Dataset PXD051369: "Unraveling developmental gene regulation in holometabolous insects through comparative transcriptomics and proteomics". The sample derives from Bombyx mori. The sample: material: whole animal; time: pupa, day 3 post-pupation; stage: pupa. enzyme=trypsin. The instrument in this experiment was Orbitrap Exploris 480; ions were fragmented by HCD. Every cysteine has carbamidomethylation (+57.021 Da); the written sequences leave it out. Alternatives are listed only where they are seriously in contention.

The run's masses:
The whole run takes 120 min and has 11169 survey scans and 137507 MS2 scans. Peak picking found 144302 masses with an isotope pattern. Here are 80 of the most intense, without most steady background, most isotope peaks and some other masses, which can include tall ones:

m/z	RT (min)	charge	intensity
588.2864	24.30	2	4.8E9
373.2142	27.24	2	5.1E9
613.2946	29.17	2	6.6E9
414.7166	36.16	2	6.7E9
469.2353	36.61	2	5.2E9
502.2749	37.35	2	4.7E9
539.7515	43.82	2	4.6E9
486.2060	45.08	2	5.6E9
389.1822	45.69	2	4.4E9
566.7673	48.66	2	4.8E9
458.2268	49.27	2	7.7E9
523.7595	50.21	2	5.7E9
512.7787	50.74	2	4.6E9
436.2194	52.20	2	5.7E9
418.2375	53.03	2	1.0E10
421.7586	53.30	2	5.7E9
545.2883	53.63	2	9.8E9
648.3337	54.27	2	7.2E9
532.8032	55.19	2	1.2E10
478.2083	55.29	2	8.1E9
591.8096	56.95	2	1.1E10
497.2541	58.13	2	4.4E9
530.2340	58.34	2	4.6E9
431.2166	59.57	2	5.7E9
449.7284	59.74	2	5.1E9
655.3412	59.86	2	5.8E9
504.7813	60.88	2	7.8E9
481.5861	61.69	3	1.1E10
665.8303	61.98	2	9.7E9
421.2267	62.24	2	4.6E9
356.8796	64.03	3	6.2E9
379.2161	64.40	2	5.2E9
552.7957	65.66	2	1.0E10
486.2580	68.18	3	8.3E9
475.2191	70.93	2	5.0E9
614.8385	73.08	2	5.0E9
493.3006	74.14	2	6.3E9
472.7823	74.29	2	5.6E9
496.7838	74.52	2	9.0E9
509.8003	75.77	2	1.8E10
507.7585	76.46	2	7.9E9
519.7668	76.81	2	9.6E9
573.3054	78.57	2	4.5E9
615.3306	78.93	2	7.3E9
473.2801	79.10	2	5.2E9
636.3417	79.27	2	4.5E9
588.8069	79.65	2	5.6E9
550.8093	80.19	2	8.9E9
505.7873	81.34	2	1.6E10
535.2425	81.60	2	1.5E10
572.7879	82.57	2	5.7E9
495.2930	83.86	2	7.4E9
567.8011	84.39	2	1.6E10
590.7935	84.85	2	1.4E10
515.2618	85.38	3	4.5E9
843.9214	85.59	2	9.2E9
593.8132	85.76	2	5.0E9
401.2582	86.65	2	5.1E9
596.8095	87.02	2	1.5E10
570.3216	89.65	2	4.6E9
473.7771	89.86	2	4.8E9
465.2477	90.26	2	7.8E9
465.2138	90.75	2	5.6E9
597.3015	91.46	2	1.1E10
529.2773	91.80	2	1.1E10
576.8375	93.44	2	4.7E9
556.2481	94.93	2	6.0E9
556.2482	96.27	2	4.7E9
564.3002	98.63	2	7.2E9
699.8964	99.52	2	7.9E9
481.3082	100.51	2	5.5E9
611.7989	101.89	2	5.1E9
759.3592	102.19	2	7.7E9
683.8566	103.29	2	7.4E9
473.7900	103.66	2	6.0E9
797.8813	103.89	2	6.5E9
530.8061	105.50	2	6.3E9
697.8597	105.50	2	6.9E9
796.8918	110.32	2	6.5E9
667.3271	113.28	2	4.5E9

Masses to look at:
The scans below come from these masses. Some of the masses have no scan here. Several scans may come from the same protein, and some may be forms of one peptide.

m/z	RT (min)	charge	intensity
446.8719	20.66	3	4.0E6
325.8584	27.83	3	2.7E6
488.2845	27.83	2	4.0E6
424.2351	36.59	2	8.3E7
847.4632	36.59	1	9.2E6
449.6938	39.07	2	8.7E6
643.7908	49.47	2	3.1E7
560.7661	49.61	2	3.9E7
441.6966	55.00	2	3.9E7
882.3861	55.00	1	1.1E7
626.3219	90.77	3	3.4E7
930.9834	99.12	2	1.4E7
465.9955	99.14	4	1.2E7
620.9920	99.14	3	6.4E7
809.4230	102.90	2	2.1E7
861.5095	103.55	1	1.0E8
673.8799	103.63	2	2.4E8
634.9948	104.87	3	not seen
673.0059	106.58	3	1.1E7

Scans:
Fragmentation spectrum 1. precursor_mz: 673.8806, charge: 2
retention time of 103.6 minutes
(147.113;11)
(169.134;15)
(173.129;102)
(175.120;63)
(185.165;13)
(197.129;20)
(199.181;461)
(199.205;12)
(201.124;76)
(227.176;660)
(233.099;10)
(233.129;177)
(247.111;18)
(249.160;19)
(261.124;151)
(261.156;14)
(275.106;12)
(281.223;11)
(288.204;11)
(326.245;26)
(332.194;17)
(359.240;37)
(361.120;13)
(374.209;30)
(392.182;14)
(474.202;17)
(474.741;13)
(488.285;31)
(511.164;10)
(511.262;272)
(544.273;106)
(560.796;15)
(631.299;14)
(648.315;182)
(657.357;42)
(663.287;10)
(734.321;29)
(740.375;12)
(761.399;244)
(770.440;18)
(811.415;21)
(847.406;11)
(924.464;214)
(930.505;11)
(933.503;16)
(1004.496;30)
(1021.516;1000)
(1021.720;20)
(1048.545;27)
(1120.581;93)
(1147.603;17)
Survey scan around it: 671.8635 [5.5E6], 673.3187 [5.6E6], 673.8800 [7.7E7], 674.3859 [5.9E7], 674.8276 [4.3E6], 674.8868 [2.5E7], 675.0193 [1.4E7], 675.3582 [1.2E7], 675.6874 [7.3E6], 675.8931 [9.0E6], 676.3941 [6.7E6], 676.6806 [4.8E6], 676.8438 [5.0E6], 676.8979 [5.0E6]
Suggested sequence: LLVPYICEAIR (high)
Assigned peaks: 169.13 is int(VP-CO); 175.12 is y1; 197.13 is int(VP); 199.18 is a2; 227.18 is b2; 233.13 is int(PY-CO); 261.12 is int(PY); 288.20 is y2; 326.25 is b3; 359.24 is y3; 361.12 is int(CEA); 374.21 is int(PYI); 474.20 is int(ICEA); 488.29 is y4; 511.26 is y8++; 560.80 is y9++; 648.32 is y5; 734.32 is int(PYICEA); 761.40 is y6; 924.46 is y7; 1004.50 is y8-NH3; 1021.52 is y8; 1120.58 is y9
Probable co-eluting peptide: SLVDYLLPDANK (2+), giving 147.11 is y1; 201.12 is b2; 261.16 is y2; 332.19 is y3; 544.27 is y5; 657.36 is y6; 770.44 is y7; 933.50 is y8; 1147.60 is y10

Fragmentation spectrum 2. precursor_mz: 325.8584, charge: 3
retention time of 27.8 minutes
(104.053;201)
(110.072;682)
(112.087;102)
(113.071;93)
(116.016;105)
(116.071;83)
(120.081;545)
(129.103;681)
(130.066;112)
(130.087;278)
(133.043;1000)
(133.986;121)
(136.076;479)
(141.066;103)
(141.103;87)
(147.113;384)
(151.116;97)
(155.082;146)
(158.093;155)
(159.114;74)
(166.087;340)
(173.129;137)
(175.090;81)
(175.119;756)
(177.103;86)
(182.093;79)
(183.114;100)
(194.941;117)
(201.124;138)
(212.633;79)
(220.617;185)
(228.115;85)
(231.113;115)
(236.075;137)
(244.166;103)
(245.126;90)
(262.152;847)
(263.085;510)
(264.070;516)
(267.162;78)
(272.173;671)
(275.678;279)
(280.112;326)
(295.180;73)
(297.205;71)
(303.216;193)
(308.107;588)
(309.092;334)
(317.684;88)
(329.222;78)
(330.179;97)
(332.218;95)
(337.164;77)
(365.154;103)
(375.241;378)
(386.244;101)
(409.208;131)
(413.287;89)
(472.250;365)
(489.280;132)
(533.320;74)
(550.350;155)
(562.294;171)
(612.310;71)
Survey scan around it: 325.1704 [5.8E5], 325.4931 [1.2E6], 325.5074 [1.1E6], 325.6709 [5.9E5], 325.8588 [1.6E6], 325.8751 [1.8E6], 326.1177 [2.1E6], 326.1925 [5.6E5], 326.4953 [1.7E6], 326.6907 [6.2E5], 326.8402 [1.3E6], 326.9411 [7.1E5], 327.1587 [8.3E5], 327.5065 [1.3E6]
Suggested sequence: KSIGTNLSR (high)
Assigned peaks: 112.09 is imm R-NH3; 158.09 is y1-NH3; 175.12 is y1; 245.13 is y2-NH3; 262.15 is y2; 329.22 is b3; 375.24 is y3; 386.24 is b4; 472.25 is y4-NH3; 489.28 is y4

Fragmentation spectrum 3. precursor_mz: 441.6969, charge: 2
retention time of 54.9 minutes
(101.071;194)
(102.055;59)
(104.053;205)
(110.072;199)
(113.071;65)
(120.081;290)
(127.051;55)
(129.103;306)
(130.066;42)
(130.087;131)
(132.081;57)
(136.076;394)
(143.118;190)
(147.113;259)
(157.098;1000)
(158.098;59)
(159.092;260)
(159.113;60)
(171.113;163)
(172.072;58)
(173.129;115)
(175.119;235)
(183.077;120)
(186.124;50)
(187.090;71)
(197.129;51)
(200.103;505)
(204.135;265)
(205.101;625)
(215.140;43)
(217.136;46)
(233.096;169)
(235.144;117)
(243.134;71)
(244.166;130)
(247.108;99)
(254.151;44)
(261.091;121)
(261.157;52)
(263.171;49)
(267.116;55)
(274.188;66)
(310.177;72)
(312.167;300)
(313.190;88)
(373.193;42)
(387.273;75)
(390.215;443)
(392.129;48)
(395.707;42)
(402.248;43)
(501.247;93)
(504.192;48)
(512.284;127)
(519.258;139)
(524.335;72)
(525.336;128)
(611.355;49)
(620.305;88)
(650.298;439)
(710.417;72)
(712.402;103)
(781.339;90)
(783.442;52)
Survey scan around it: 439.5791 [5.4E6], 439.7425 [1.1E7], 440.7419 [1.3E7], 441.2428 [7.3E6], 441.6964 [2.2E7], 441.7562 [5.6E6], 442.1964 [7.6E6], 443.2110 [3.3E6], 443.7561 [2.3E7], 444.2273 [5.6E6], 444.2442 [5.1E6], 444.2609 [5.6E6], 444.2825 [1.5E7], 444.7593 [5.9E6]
Suggested sequence: TMMEWGK (high)
Assigned peaks: 102.06 is imm E; 104.05 is imm M; 129.10 is y1-H2O; 130.09 is y1-NH3; 147.11 is y1; 159.09 is imm W; 186.12 is y2-H2O; 204.14 is y2; 205.10 is a2; 233.10 is b2; 390.22 is y3; 392.13 is int(MME); 501.25 is y4-H2O; 504.19 is int(MEWG); 519.26 is y4; 650.30 is y5; 781.34 is y6

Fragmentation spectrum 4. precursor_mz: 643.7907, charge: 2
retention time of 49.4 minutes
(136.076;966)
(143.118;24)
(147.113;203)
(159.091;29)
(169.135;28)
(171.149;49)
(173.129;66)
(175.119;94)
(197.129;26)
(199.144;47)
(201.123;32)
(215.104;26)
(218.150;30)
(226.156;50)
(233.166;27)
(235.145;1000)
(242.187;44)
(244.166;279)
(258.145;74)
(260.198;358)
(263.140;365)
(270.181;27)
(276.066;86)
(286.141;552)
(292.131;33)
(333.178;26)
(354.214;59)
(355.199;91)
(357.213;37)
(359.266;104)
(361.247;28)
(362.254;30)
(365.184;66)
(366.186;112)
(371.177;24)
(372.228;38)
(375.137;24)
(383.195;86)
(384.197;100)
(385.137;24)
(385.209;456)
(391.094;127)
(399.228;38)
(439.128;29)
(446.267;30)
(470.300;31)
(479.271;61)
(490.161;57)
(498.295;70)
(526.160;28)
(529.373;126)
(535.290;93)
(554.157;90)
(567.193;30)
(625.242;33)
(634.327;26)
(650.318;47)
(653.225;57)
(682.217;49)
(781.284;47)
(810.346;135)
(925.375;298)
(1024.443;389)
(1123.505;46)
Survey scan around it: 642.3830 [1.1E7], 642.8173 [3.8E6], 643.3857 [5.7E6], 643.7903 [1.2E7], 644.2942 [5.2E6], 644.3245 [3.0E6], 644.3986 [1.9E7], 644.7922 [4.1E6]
Suggested sequence: YVVDCDYQPK (high)
Assigned peaks: 136.08 is imm Y; 147.11 is y1; 171.15 is int(VV-CO); 199.14 is int(VV); 215.10 is int(VD); 226.16 is y2-H2O; 235.15 is a2; 244.17 is y2; 263.14 is b2; 276.07 is int(DC); 292.13 is int(YQ); 354.21 is y3-H2O; 355.20 is y3-NH3; 372.23 is y3; 375.14 is int(VDC); 391.09 is int(DCD); 439.13 is int(CDY); 490.16 is int(VDCD); 535.29 is y4; 554.16 is int(DCDY); 650.32 is y5; 810.35 is y6; 925.38 is y7; 1024.44 is y8; 1123.51 is y9

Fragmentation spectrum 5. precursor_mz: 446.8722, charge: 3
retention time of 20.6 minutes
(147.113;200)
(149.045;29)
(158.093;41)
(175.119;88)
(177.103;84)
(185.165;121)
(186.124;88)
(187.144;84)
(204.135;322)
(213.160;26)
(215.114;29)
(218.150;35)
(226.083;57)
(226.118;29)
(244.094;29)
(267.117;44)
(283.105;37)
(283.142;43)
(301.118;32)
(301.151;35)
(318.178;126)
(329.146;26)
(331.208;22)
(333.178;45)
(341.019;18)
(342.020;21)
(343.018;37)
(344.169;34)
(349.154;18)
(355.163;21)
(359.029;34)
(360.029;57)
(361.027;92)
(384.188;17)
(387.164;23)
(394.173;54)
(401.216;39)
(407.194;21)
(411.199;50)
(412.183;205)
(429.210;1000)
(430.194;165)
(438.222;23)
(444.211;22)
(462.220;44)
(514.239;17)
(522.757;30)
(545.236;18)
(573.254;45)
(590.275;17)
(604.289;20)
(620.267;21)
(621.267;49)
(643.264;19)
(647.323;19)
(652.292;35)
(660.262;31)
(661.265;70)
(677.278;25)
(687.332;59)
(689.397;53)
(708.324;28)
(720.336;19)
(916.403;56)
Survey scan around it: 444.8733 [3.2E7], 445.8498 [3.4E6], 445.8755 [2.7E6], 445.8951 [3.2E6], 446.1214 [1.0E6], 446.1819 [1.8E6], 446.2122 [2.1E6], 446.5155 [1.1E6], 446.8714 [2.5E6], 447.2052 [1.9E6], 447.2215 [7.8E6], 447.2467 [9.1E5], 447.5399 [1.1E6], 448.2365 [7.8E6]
Suggested sequence: MYKDNPQEGEK (high)
Assigned peaks: 147.11 is y1; 267.12 is a2; 333.18 is y3; 344.17 is y6++; 430.19 is b7-H2O++; 444.21 is y4-H2O; 462.22 is y4; 514.24 is y9-NH3++; 522.76 is y9++; 573.25 is y5-NH3; 590.28 is y5; 604.29 is y10++; 687.33 is y6; 916.40 is y8

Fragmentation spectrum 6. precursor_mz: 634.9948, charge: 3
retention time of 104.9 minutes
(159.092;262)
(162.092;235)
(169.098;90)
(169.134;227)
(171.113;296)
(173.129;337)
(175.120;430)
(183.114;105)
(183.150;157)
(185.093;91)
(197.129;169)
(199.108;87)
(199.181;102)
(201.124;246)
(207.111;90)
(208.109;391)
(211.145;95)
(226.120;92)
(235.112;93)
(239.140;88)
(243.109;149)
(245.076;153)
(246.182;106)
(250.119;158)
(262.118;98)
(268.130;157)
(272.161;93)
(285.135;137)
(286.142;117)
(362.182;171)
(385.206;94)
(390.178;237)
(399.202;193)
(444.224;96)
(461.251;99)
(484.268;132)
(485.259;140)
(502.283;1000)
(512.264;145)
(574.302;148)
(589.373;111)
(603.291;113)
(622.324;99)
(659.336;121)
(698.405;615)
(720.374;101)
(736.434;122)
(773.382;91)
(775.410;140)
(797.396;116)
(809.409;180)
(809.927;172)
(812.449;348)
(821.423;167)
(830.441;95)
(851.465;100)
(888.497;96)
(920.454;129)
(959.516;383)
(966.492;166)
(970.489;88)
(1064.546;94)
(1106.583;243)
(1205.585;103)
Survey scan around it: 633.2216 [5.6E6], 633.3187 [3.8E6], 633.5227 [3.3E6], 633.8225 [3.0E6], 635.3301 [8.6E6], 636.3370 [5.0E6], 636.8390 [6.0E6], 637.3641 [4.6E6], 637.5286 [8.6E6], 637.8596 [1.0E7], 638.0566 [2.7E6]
Suggested sequence: [Acetyl]-DKFGGLHFFNPVPVMR (medium)
Assigned peaks: 175.12 is y1; 262.12 is int(FGG); 268.13 is b2-H2O; 286.14 is b2; 399.20 is b7++; 484.27 is y4-H2O; 485.26 is y4-NH3; 502.28 is y4; 603.29 is b10++; 622.32 is y10++; 698.41 is y6; 797.40 is b7; 812.45 is y7; 959.52 is y8; 1106.58 is y9; 1205.59 is b10

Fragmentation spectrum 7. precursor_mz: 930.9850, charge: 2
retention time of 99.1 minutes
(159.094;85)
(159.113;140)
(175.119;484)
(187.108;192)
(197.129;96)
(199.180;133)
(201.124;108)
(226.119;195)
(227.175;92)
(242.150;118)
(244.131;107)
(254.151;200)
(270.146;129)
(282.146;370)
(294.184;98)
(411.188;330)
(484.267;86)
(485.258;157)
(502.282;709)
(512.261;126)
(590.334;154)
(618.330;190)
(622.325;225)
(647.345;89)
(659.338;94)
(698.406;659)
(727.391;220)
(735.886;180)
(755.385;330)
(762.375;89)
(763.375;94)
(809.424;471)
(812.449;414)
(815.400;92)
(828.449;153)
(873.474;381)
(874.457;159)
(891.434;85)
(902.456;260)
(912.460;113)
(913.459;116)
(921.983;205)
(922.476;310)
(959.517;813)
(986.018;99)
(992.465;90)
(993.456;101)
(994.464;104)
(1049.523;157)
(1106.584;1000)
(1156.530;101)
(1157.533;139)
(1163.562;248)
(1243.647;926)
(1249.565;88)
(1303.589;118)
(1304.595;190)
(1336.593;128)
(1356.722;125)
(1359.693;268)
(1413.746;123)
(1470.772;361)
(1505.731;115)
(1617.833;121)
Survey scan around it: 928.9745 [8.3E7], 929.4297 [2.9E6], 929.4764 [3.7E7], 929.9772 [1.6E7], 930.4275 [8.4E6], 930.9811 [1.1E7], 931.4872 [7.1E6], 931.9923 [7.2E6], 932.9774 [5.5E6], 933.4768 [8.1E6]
Suggested sequence: DKFGGLHFFNPVPVMR (high)
Assigned peaks: 175.12 is y1; 197.13 is int(PV); 226.12 is b2-H2O; 244.13 is b2; 294.18 is int(PVP); 485.26 is y4-NH3; 502.28 is y4; 590.33 is a6; 618.33 is b6; 622.33 is y10++; 698.41 is y6; 727.39 is a7; 735.89 is y13++; 755.39 is b7; 809.42 is y14++; 812.45 is y7; 873.47 is y15++; 874.46 is a8; 902.46 is b8; 921.98 is parent-H2O++; 922.48 is parent-NH3++; 959.52 is y8; 1049.52 is b9; 1106.58 is y9; 1163.56 is b10; 1243.65 is y10; 1356.72 is y11; 1359.69 is b12; 1413.75 is y12; 1470.77 is y13; 1617.83 is y14

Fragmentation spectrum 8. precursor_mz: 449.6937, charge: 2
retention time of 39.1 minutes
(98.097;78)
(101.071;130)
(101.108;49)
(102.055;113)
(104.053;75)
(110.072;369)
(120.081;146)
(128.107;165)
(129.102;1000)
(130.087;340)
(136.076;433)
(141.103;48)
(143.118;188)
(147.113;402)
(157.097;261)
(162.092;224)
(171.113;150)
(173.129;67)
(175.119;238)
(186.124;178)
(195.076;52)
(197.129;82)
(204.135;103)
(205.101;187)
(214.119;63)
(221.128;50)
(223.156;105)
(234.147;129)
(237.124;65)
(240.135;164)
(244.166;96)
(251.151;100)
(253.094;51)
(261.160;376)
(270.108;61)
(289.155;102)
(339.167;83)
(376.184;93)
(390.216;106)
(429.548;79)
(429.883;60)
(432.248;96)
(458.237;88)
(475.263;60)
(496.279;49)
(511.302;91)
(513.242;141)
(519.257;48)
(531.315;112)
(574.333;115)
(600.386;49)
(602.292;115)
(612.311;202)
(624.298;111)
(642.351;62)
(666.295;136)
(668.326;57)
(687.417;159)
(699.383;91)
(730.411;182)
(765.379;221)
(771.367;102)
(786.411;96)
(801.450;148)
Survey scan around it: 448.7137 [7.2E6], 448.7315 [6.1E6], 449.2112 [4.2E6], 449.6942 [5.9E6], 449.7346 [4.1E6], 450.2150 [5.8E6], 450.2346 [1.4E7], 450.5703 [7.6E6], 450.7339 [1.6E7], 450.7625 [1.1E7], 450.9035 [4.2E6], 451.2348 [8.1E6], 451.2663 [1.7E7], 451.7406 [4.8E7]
Relative to scan 3, the neutral mass is about 15.99 Da heavier. Recurring here: scan 3's y1, y2, y3 and y4. Shifted by that mass: scan 3's y5 to 666.30.
Suggested sequence: TMM[Oxidation]EWGK (fairly high)
Assigned peaks: 101.11 is imm K; 102.06 is imm E; 104.05 is imm M; 129.10 is y1-H2O; 130.09 is y1-NH3; 147.11 is y1; 186.12 is y2-H2O; 204.14 is y2; 205.10 is a2; 390.22 is y3; 519.26 is y4; 602.29 is y5-CH4SO; 666.30 is y5

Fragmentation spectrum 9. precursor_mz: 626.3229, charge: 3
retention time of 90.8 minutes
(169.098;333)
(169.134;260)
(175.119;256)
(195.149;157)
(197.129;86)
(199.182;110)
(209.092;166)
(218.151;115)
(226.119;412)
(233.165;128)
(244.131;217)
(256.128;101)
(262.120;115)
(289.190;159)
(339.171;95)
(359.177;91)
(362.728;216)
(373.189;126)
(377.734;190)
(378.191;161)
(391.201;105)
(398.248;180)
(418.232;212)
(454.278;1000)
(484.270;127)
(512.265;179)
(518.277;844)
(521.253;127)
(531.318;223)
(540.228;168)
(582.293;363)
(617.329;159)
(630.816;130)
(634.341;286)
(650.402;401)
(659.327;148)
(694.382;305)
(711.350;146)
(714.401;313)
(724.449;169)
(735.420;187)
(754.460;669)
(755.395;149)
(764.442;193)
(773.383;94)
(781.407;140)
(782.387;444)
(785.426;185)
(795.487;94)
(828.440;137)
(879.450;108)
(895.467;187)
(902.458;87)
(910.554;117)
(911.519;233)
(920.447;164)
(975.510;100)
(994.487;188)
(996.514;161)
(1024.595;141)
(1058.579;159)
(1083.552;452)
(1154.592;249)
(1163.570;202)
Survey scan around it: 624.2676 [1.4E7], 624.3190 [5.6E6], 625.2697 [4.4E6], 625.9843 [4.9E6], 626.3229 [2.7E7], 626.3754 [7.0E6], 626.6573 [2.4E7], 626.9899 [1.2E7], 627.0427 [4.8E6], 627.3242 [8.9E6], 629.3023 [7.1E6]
Against scan 7, the neutral mass is about 15.99 Da heavier. Shared peaks include that scan's b2, b7, b8, b10 and y1. Shifted by that mass: that scan's y4 to 518.28, y6 to 714.40, y7 to 828.44, y8 to 975.51.
Suggested sequence: DKFGGLHFFNPVPVM[Oxidation]R (high)
Assigned peaks: 175.12 is y1; 226.12 is b2-H2O; 244.13 is b2; 262.12 is int(FGG); 373.19 is b3-H2O; 378.19 is b7++; 391.20 is b3; 454.28 is y4-CH4SO; 518.28 is y4; 582.29 is b10++; 630.82 is b11++; 650.40 is y6-CH4SO; 714.40 is y6; 755.40 is b7; 764.44 is y7-CH4SO; 828.44 is y7; 902.46 is b8; 911.52 is y8-CH4SO; 975.51 is y8; 1058.58 is y9-CH4SO; 1163.57 is b10
Probable co-eluting peptide: RAALAAAVAATGVPALVQAR (3+), giving 724.45 is b8; 754.46 is y7; 795.49 is b9; 910.55 is y9; 1024.60 is b12

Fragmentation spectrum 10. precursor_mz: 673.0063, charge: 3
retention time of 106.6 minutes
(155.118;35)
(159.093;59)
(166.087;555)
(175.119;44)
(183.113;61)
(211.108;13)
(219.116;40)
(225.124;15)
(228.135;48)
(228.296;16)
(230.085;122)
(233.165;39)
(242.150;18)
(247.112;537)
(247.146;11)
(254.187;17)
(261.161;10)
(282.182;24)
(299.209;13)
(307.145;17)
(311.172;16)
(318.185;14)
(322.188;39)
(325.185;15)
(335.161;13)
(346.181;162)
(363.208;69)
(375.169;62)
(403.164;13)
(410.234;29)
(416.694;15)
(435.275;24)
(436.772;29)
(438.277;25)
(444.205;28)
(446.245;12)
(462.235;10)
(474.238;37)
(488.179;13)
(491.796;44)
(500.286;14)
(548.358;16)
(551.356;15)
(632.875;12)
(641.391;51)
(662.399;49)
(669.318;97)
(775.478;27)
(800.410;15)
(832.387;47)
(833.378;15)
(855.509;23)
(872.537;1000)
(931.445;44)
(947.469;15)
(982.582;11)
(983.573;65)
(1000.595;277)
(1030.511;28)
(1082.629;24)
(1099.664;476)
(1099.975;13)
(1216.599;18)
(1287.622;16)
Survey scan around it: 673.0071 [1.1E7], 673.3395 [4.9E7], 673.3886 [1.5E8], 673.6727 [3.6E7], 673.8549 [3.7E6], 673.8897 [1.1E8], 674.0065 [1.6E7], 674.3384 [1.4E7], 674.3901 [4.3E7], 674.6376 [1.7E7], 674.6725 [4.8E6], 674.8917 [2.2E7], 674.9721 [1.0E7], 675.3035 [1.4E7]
Suggested sequence: LQGNGFLAWVVYPQHCK (fairly high)
Assigned peaks: 159.09 is imm W; 225.12 is b2-NH3; 242.15 is b2; 307.15 is y2; 335.16 is y5++; 416.69 is y6++; 444.21 is y3; 669.32 is y5; 832.39 is y6; 931.45 is y7; 1030.51 is y8; 1216.60 is y9; 1287.62 is y10
Probable co-eluting peptide: VM[Oxidation]VQPINLIFR (2+), giving 175.12 is y1; 247.11 is b2; 322.19 is y2; 346.18 is b3; 435.28 is y3; 474.24 is b4; 548.36 is y4; 662.40 is y5; 872.54 is y7; 1000.60 is y8; 1099.66 is y9

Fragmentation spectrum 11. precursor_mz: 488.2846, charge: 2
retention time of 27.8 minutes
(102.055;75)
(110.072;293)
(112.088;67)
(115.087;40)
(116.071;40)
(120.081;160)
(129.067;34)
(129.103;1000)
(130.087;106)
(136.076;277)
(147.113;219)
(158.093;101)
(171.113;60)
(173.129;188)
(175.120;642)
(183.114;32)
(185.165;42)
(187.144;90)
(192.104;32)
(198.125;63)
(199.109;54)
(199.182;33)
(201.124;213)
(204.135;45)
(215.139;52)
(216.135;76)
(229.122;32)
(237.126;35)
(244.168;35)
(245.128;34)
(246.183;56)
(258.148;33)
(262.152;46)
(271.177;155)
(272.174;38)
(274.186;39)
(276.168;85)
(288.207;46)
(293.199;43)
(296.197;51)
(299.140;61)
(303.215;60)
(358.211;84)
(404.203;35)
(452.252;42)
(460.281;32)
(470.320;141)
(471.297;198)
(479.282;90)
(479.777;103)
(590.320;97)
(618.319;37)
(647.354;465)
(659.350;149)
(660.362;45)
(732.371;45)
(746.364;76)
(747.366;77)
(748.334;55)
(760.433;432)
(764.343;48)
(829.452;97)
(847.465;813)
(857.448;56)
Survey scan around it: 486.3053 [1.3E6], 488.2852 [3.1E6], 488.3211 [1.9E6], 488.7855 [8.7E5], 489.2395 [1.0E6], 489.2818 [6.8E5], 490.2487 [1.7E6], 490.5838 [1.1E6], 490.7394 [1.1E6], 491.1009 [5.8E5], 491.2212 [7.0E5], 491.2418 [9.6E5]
Suggested sequence: KSIGTNLSR (high)
Assigned peaks: 112.09 is imm R-NH3; 158.09 is y1-NH3; 175.12 is y1; 198.13 is b2-H2O; 199.11 is b2-NH3; 216.14 is b2; 245.13 is y2-NH3; 258.15 is int(SIG); 262.15 is y2; 358.21 is y3-NH3; 479.28 is parent-H2O++; 647.35 is y6; 760.43 is y7; 829.45 is y8-H2O; 847.47 is y8

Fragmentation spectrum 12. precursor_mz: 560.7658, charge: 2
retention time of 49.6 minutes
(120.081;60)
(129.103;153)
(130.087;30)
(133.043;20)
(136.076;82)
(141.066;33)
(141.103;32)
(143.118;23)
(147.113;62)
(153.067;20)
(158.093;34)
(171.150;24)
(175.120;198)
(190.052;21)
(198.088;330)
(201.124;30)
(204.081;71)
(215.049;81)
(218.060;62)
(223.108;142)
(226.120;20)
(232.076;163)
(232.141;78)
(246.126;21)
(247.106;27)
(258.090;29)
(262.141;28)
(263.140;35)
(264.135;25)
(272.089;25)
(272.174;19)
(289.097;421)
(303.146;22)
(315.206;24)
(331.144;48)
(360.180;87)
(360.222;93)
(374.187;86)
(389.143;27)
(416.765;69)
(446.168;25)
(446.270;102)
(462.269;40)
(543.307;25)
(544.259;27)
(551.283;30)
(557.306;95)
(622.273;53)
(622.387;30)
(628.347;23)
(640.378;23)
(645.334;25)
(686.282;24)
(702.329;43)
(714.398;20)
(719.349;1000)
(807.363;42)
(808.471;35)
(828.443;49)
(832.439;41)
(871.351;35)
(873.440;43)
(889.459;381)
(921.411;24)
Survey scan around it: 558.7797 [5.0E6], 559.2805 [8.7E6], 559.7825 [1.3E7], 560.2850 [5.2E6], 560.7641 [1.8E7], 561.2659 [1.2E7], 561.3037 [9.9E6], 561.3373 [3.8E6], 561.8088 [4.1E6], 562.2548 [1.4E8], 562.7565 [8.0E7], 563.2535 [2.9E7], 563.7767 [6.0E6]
Suggested sequence: ACGLPCSSLR (high)
Assigned peaks: 133.04 is imm C(cam); 158.09 is y1-NH3; 175.12 is y1; 201.12 is int(SL); 204.08 is a2; 218.06 is int(CG); 232.08 is b2; 258.09 is int(PC); 289.10 is b3; 331.14 is int(CGL); 360.18 is y6++; 462.27 is y4; 702.33 is y6-NH3; 719.35 is y6; 832.44 is y7; 889.46 is y8

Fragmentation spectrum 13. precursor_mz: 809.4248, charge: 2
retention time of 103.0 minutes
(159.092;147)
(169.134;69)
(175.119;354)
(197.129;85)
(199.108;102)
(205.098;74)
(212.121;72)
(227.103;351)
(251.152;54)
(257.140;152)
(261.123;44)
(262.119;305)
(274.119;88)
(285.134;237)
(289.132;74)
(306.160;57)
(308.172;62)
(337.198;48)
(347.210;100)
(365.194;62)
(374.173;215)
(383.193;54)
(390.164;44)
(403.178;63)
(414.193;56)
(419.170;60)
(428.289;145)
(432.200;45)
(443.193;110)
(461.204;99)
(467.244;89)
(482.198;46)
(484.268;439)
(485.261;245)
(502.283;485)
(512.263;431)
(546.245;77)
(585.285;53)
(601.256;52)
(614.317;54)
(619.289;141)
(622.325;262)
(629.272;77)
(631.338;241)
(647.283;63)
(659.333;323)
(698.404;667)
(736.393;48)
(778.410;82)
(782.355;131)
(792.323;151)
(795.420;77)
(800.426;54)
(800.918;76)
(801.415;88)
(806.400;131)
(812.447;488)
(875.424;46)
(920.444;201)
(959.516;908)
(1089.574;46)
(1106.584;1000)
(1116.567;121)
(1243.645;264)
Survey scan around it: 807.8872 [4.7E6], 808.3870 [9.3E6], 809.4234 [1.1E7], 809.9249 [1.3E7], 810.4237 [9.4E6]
Relative to scan 7, this peptide measures about 243.12 Da lighter. Recurring here: that scan's y1, y4, y6, y7, y8, y9, y10 and y10++. Moved by the same mass: that scan's b7 to 512.26 (b5 here), b8 to 659.33 (b6 here), b9 to 806.40 (b7 here), b10 to 920.44 (b8 here), b12 to 1116.57 (b10 here).
Suggested sequence: FGGLHFFNPVPVMR (high)
Assigned peaks: 169.13 is int(PV-CO); 175.12 is y1; 197.13 is int(PV); 205.10 is b2; 251.15 is int(LH); 257.14 is int(HF-CO); 262.12 is b3; 285.13 is int(HF); 289.13 is y2-NH3; 306.16 is y2; 308.17 is int(GLH); 365.19 is int(GGLH); 484.27 is y4-H2O; 502.28 is y4; 512.26 is b5; 546.25 is int(HFFN); 622.33 is y10++; 631.34 is a6; 659.33 is b6; 698.40 is y6; 778.41 is a7; 795.42 is y7-NH3; 800.43 is parent-H2O++; 800.92 is parent-NH3++; 801.42 is parent-NH3++ 13C; 806.40 is b7; 812.45 is y7; 920.44 is b8; 959.52 is y8; 1106.58 is y9; 1116.57 is b10; 1243.65 is y10

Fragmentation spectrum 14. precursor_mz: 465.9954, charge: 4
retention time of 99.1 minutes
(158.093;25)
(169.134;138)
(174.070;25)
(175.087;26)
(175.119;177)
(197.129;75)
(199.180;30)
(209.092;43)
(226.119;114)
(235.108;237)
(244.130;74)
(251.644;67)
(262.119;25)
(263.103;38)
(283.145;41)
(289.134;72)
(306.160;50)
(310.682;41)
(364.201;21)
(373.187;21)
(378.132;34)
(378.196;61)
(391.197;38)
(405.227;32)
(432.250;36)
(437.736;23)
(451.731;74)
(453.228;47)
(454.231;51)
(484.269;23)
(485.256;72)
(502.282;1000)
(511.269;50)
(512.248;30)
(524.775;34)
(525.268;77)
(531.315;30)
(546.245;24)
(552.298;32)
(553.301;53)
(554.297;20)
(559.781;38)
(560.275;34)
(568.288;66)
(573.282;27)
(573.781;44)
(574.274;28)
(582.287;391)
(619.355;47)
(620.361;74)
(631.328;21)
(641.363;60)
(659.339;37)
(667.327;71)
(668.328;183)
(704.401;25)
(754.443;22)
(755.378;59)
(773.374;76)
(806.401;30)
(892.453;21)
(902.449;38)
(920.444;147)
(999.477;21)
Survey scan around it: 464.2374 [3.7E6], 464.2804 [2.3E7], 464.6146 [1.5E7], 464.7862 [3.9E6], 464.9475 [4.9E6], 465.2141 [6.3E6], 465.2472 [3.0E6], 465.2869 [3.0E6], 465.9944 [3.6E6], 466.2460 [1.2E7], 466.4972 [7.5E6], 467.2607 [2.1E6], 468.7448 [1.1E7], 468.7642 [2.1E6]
The same neutral mass as scan 7, in a different charge state and at about the same time. The peaks in common include that scan's b2, b7, b8, y1 and y4.
Suggested sequence: DKFGGLHFFNPVPVMR (high)
Assigned peaks: 158.09 is y1-NH3; 169.13 is int(PV-CO); 175.12 is y1; 197.13 is int(PV); 226.12 is b2-H2O; 244.13 is b2; 251.64 is y4++; 262.12 is int(FN); 289.13 is y2-NH3; 306.16 is y2; 373.19 is b3-H2O; 378.20 is b7++; 391.20 is b3; 405.23 is y3; 451.73 is b8++; 484.27 is y4-H2O; 485.26 is y4-NH3; 502.28 is y4; 525.27 is b9++; 546.25 is int(HFFN); 573.28 is b10-H2O++; 582.29 is b10++; 755.38 is b7; 902.45 is b8
Probable co-eluting peptide: DFDVFMR (2+), giving 263.10 is b2; 378.13 is b3; 453.23 is y3; 552.30 is y4; 667.33 is y5

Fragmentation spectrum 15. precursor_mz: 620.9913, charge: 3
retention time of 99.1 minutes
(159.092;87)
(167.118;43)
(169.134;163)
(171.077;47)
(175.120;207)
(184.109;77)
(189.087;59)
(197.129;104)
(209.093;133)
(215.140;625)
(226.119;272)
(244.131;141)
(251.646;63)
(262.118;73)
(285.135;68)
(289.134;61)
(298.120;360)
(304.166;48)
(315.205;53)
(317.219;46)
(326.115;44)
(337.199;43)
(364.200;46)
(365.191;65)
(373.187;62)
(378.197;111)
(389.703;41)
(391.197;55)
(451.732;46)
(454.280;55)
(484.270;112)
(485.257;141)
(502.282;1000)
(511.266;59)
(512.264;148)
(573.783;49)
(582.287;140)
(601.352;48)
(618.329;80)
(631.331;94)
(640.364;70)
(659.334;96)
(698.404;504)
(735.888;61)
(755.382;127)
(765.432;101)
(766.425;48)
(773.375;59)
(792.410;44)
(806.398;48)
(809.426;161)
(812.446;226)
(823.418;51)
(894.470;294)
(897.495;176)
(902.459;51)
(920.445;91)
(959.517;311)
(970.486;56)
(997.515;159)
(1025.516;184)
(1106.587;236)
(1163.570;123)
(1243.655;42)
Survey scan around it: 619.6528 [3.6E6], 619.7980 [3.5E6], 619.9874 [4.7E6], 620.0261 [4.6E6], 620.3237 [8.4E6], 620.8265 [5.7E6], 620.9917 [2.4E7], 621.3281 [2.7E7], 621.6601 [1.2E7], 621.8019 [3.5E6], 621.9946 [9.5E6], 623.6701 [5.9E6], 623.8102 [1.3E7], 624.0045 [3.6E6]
The same neutral mass as scan 14, in a different charge state and at about the same time. Recurring here: that scan's b7, b7++, b8, b8++, b10++, y1, y4 and y4++.
Suggested sequence: DKFGGLHFFNPVPVMR (high)
Assigned peaks: 169.13 is int(PV-CO); 175.12 is y1; 197.13 is int(PV); 226.12 is b2-H2O; 244.13 is b2; 251.65 is y4++; 262.12 is int(FN); 285.14 is int(HF); 289.13 is y2-NH3; 373.19 is b3-H2O; 378.20 is b7++; 391.20 is b3; 451.73 is b8++; 484.27 is y4-H2O; 485.26 is y4-NH3; 502.28 is y4; 582.29 is b10++; 601.35 is y5; 618.33 is b6; 698.40 is y6; 735.89 is y13++; 755.38 is b7; 809.43 is y14++; 812.45 is y7; 902.46 is b8; 959.52 is y8; 1106.59 is y9; 1163.57 is b10; 1243.66 is y10

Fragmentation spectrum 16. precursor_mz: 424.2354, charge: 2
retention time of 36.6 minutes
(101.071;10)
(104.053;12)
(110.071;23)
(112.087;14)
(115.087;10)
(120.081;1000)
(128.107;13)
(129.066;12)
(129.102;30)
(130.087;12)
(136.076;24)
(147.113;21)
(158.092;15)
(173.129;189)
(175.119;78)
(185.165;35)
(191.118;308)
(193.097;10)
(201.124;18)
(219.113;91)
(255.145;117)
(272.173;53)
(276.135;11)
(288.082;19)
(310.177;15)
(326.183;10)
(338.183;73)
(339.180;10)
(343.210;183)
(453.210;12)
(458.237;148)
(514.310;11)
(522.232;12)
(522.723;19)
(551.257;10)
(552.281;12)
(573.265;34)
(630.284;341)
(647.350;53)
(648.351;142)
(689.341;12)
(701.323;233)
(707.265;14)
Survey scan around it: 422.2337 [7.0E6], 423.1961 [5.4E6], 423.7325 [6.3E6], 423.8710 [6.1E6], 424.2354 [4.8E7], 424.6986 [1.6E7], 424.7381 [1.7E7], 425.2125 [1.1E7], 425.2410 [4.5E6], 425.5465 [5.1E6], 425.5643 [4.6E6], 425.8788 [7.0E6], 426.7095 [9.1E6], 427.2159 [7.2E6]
Suggested sequence: SIGTNLSR (fairly high)
Assigned peaks: 112.09 is imm R-NH3; 158.09 is y1-NH3; 173.13 is a2; 175.12 is y1; 201.12 is b2; 647.35 is y6

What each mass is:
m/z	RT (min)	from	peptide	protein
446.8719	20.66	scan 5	MYKDNPQEGEK	3HCD
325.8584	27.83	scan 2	KSIGTNLSR	3HCD
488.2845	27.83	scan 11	KSIGTNLSR	3HCD
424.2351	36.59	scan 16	SIGTNLSR	3HCD
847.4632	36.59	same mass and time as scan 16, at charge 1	SIGTNLSR	3HCD
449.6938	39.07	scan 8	TMM[Oxidation]EWGK	3HCD
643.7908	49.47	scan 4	YVVDCDYQPK	Lysozyme (D2KMR3)
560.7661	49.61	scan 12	ACGLPCSSLR	Lysozyme (D2KMR3)
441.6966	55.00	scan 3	TMMEWGK	3HCD
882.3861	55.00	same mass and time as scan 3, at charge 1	TMMEWGK	3HCD
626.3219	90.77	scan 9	DKFGGLHFFNPVPVM[Oxidation]R	3HCD
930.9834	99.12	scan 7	DKFGGLHFFNPVPVMR	3HCD
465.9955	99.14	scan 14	DKFGGLHFFNPVPVMR	3HCD
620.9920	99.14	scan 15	DKFGGLHFFNPVPVMR	3HCD
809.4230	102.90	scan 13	FGGLHFFNPVPVMR	3HCD
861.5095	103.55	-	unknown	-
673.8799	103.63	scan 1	LLVPYICEAIR	3HCD
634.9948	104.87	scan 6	[Acetyl]-DKFGGLHFFNPVPVMR (uncertain)	3HCD, if the peptide is right
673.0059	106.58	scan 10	LQGNGFLAWVVYPQHCK	Lysozyme (D2KMR3)

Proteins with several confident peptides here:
- Scans 1, 2, 3, 5, 7, 8, 9, 11, 13, 14, 15 and 16: 7 peptides of 3-hydroxyacyl-CoA dehydrogenase (3HCD, E9NYX5). These scans cover residues 62-70, 75-85, 158-173, 190-196 and 216-226 of its 310 residues. Scan 6 may belong here too.
- Scans 4, 10 and 12: 3 peptides of Lysozyme (105842565, D2KMR3). These scans cover residues 83-92, 113-129 and 135-144 of its 522 residues.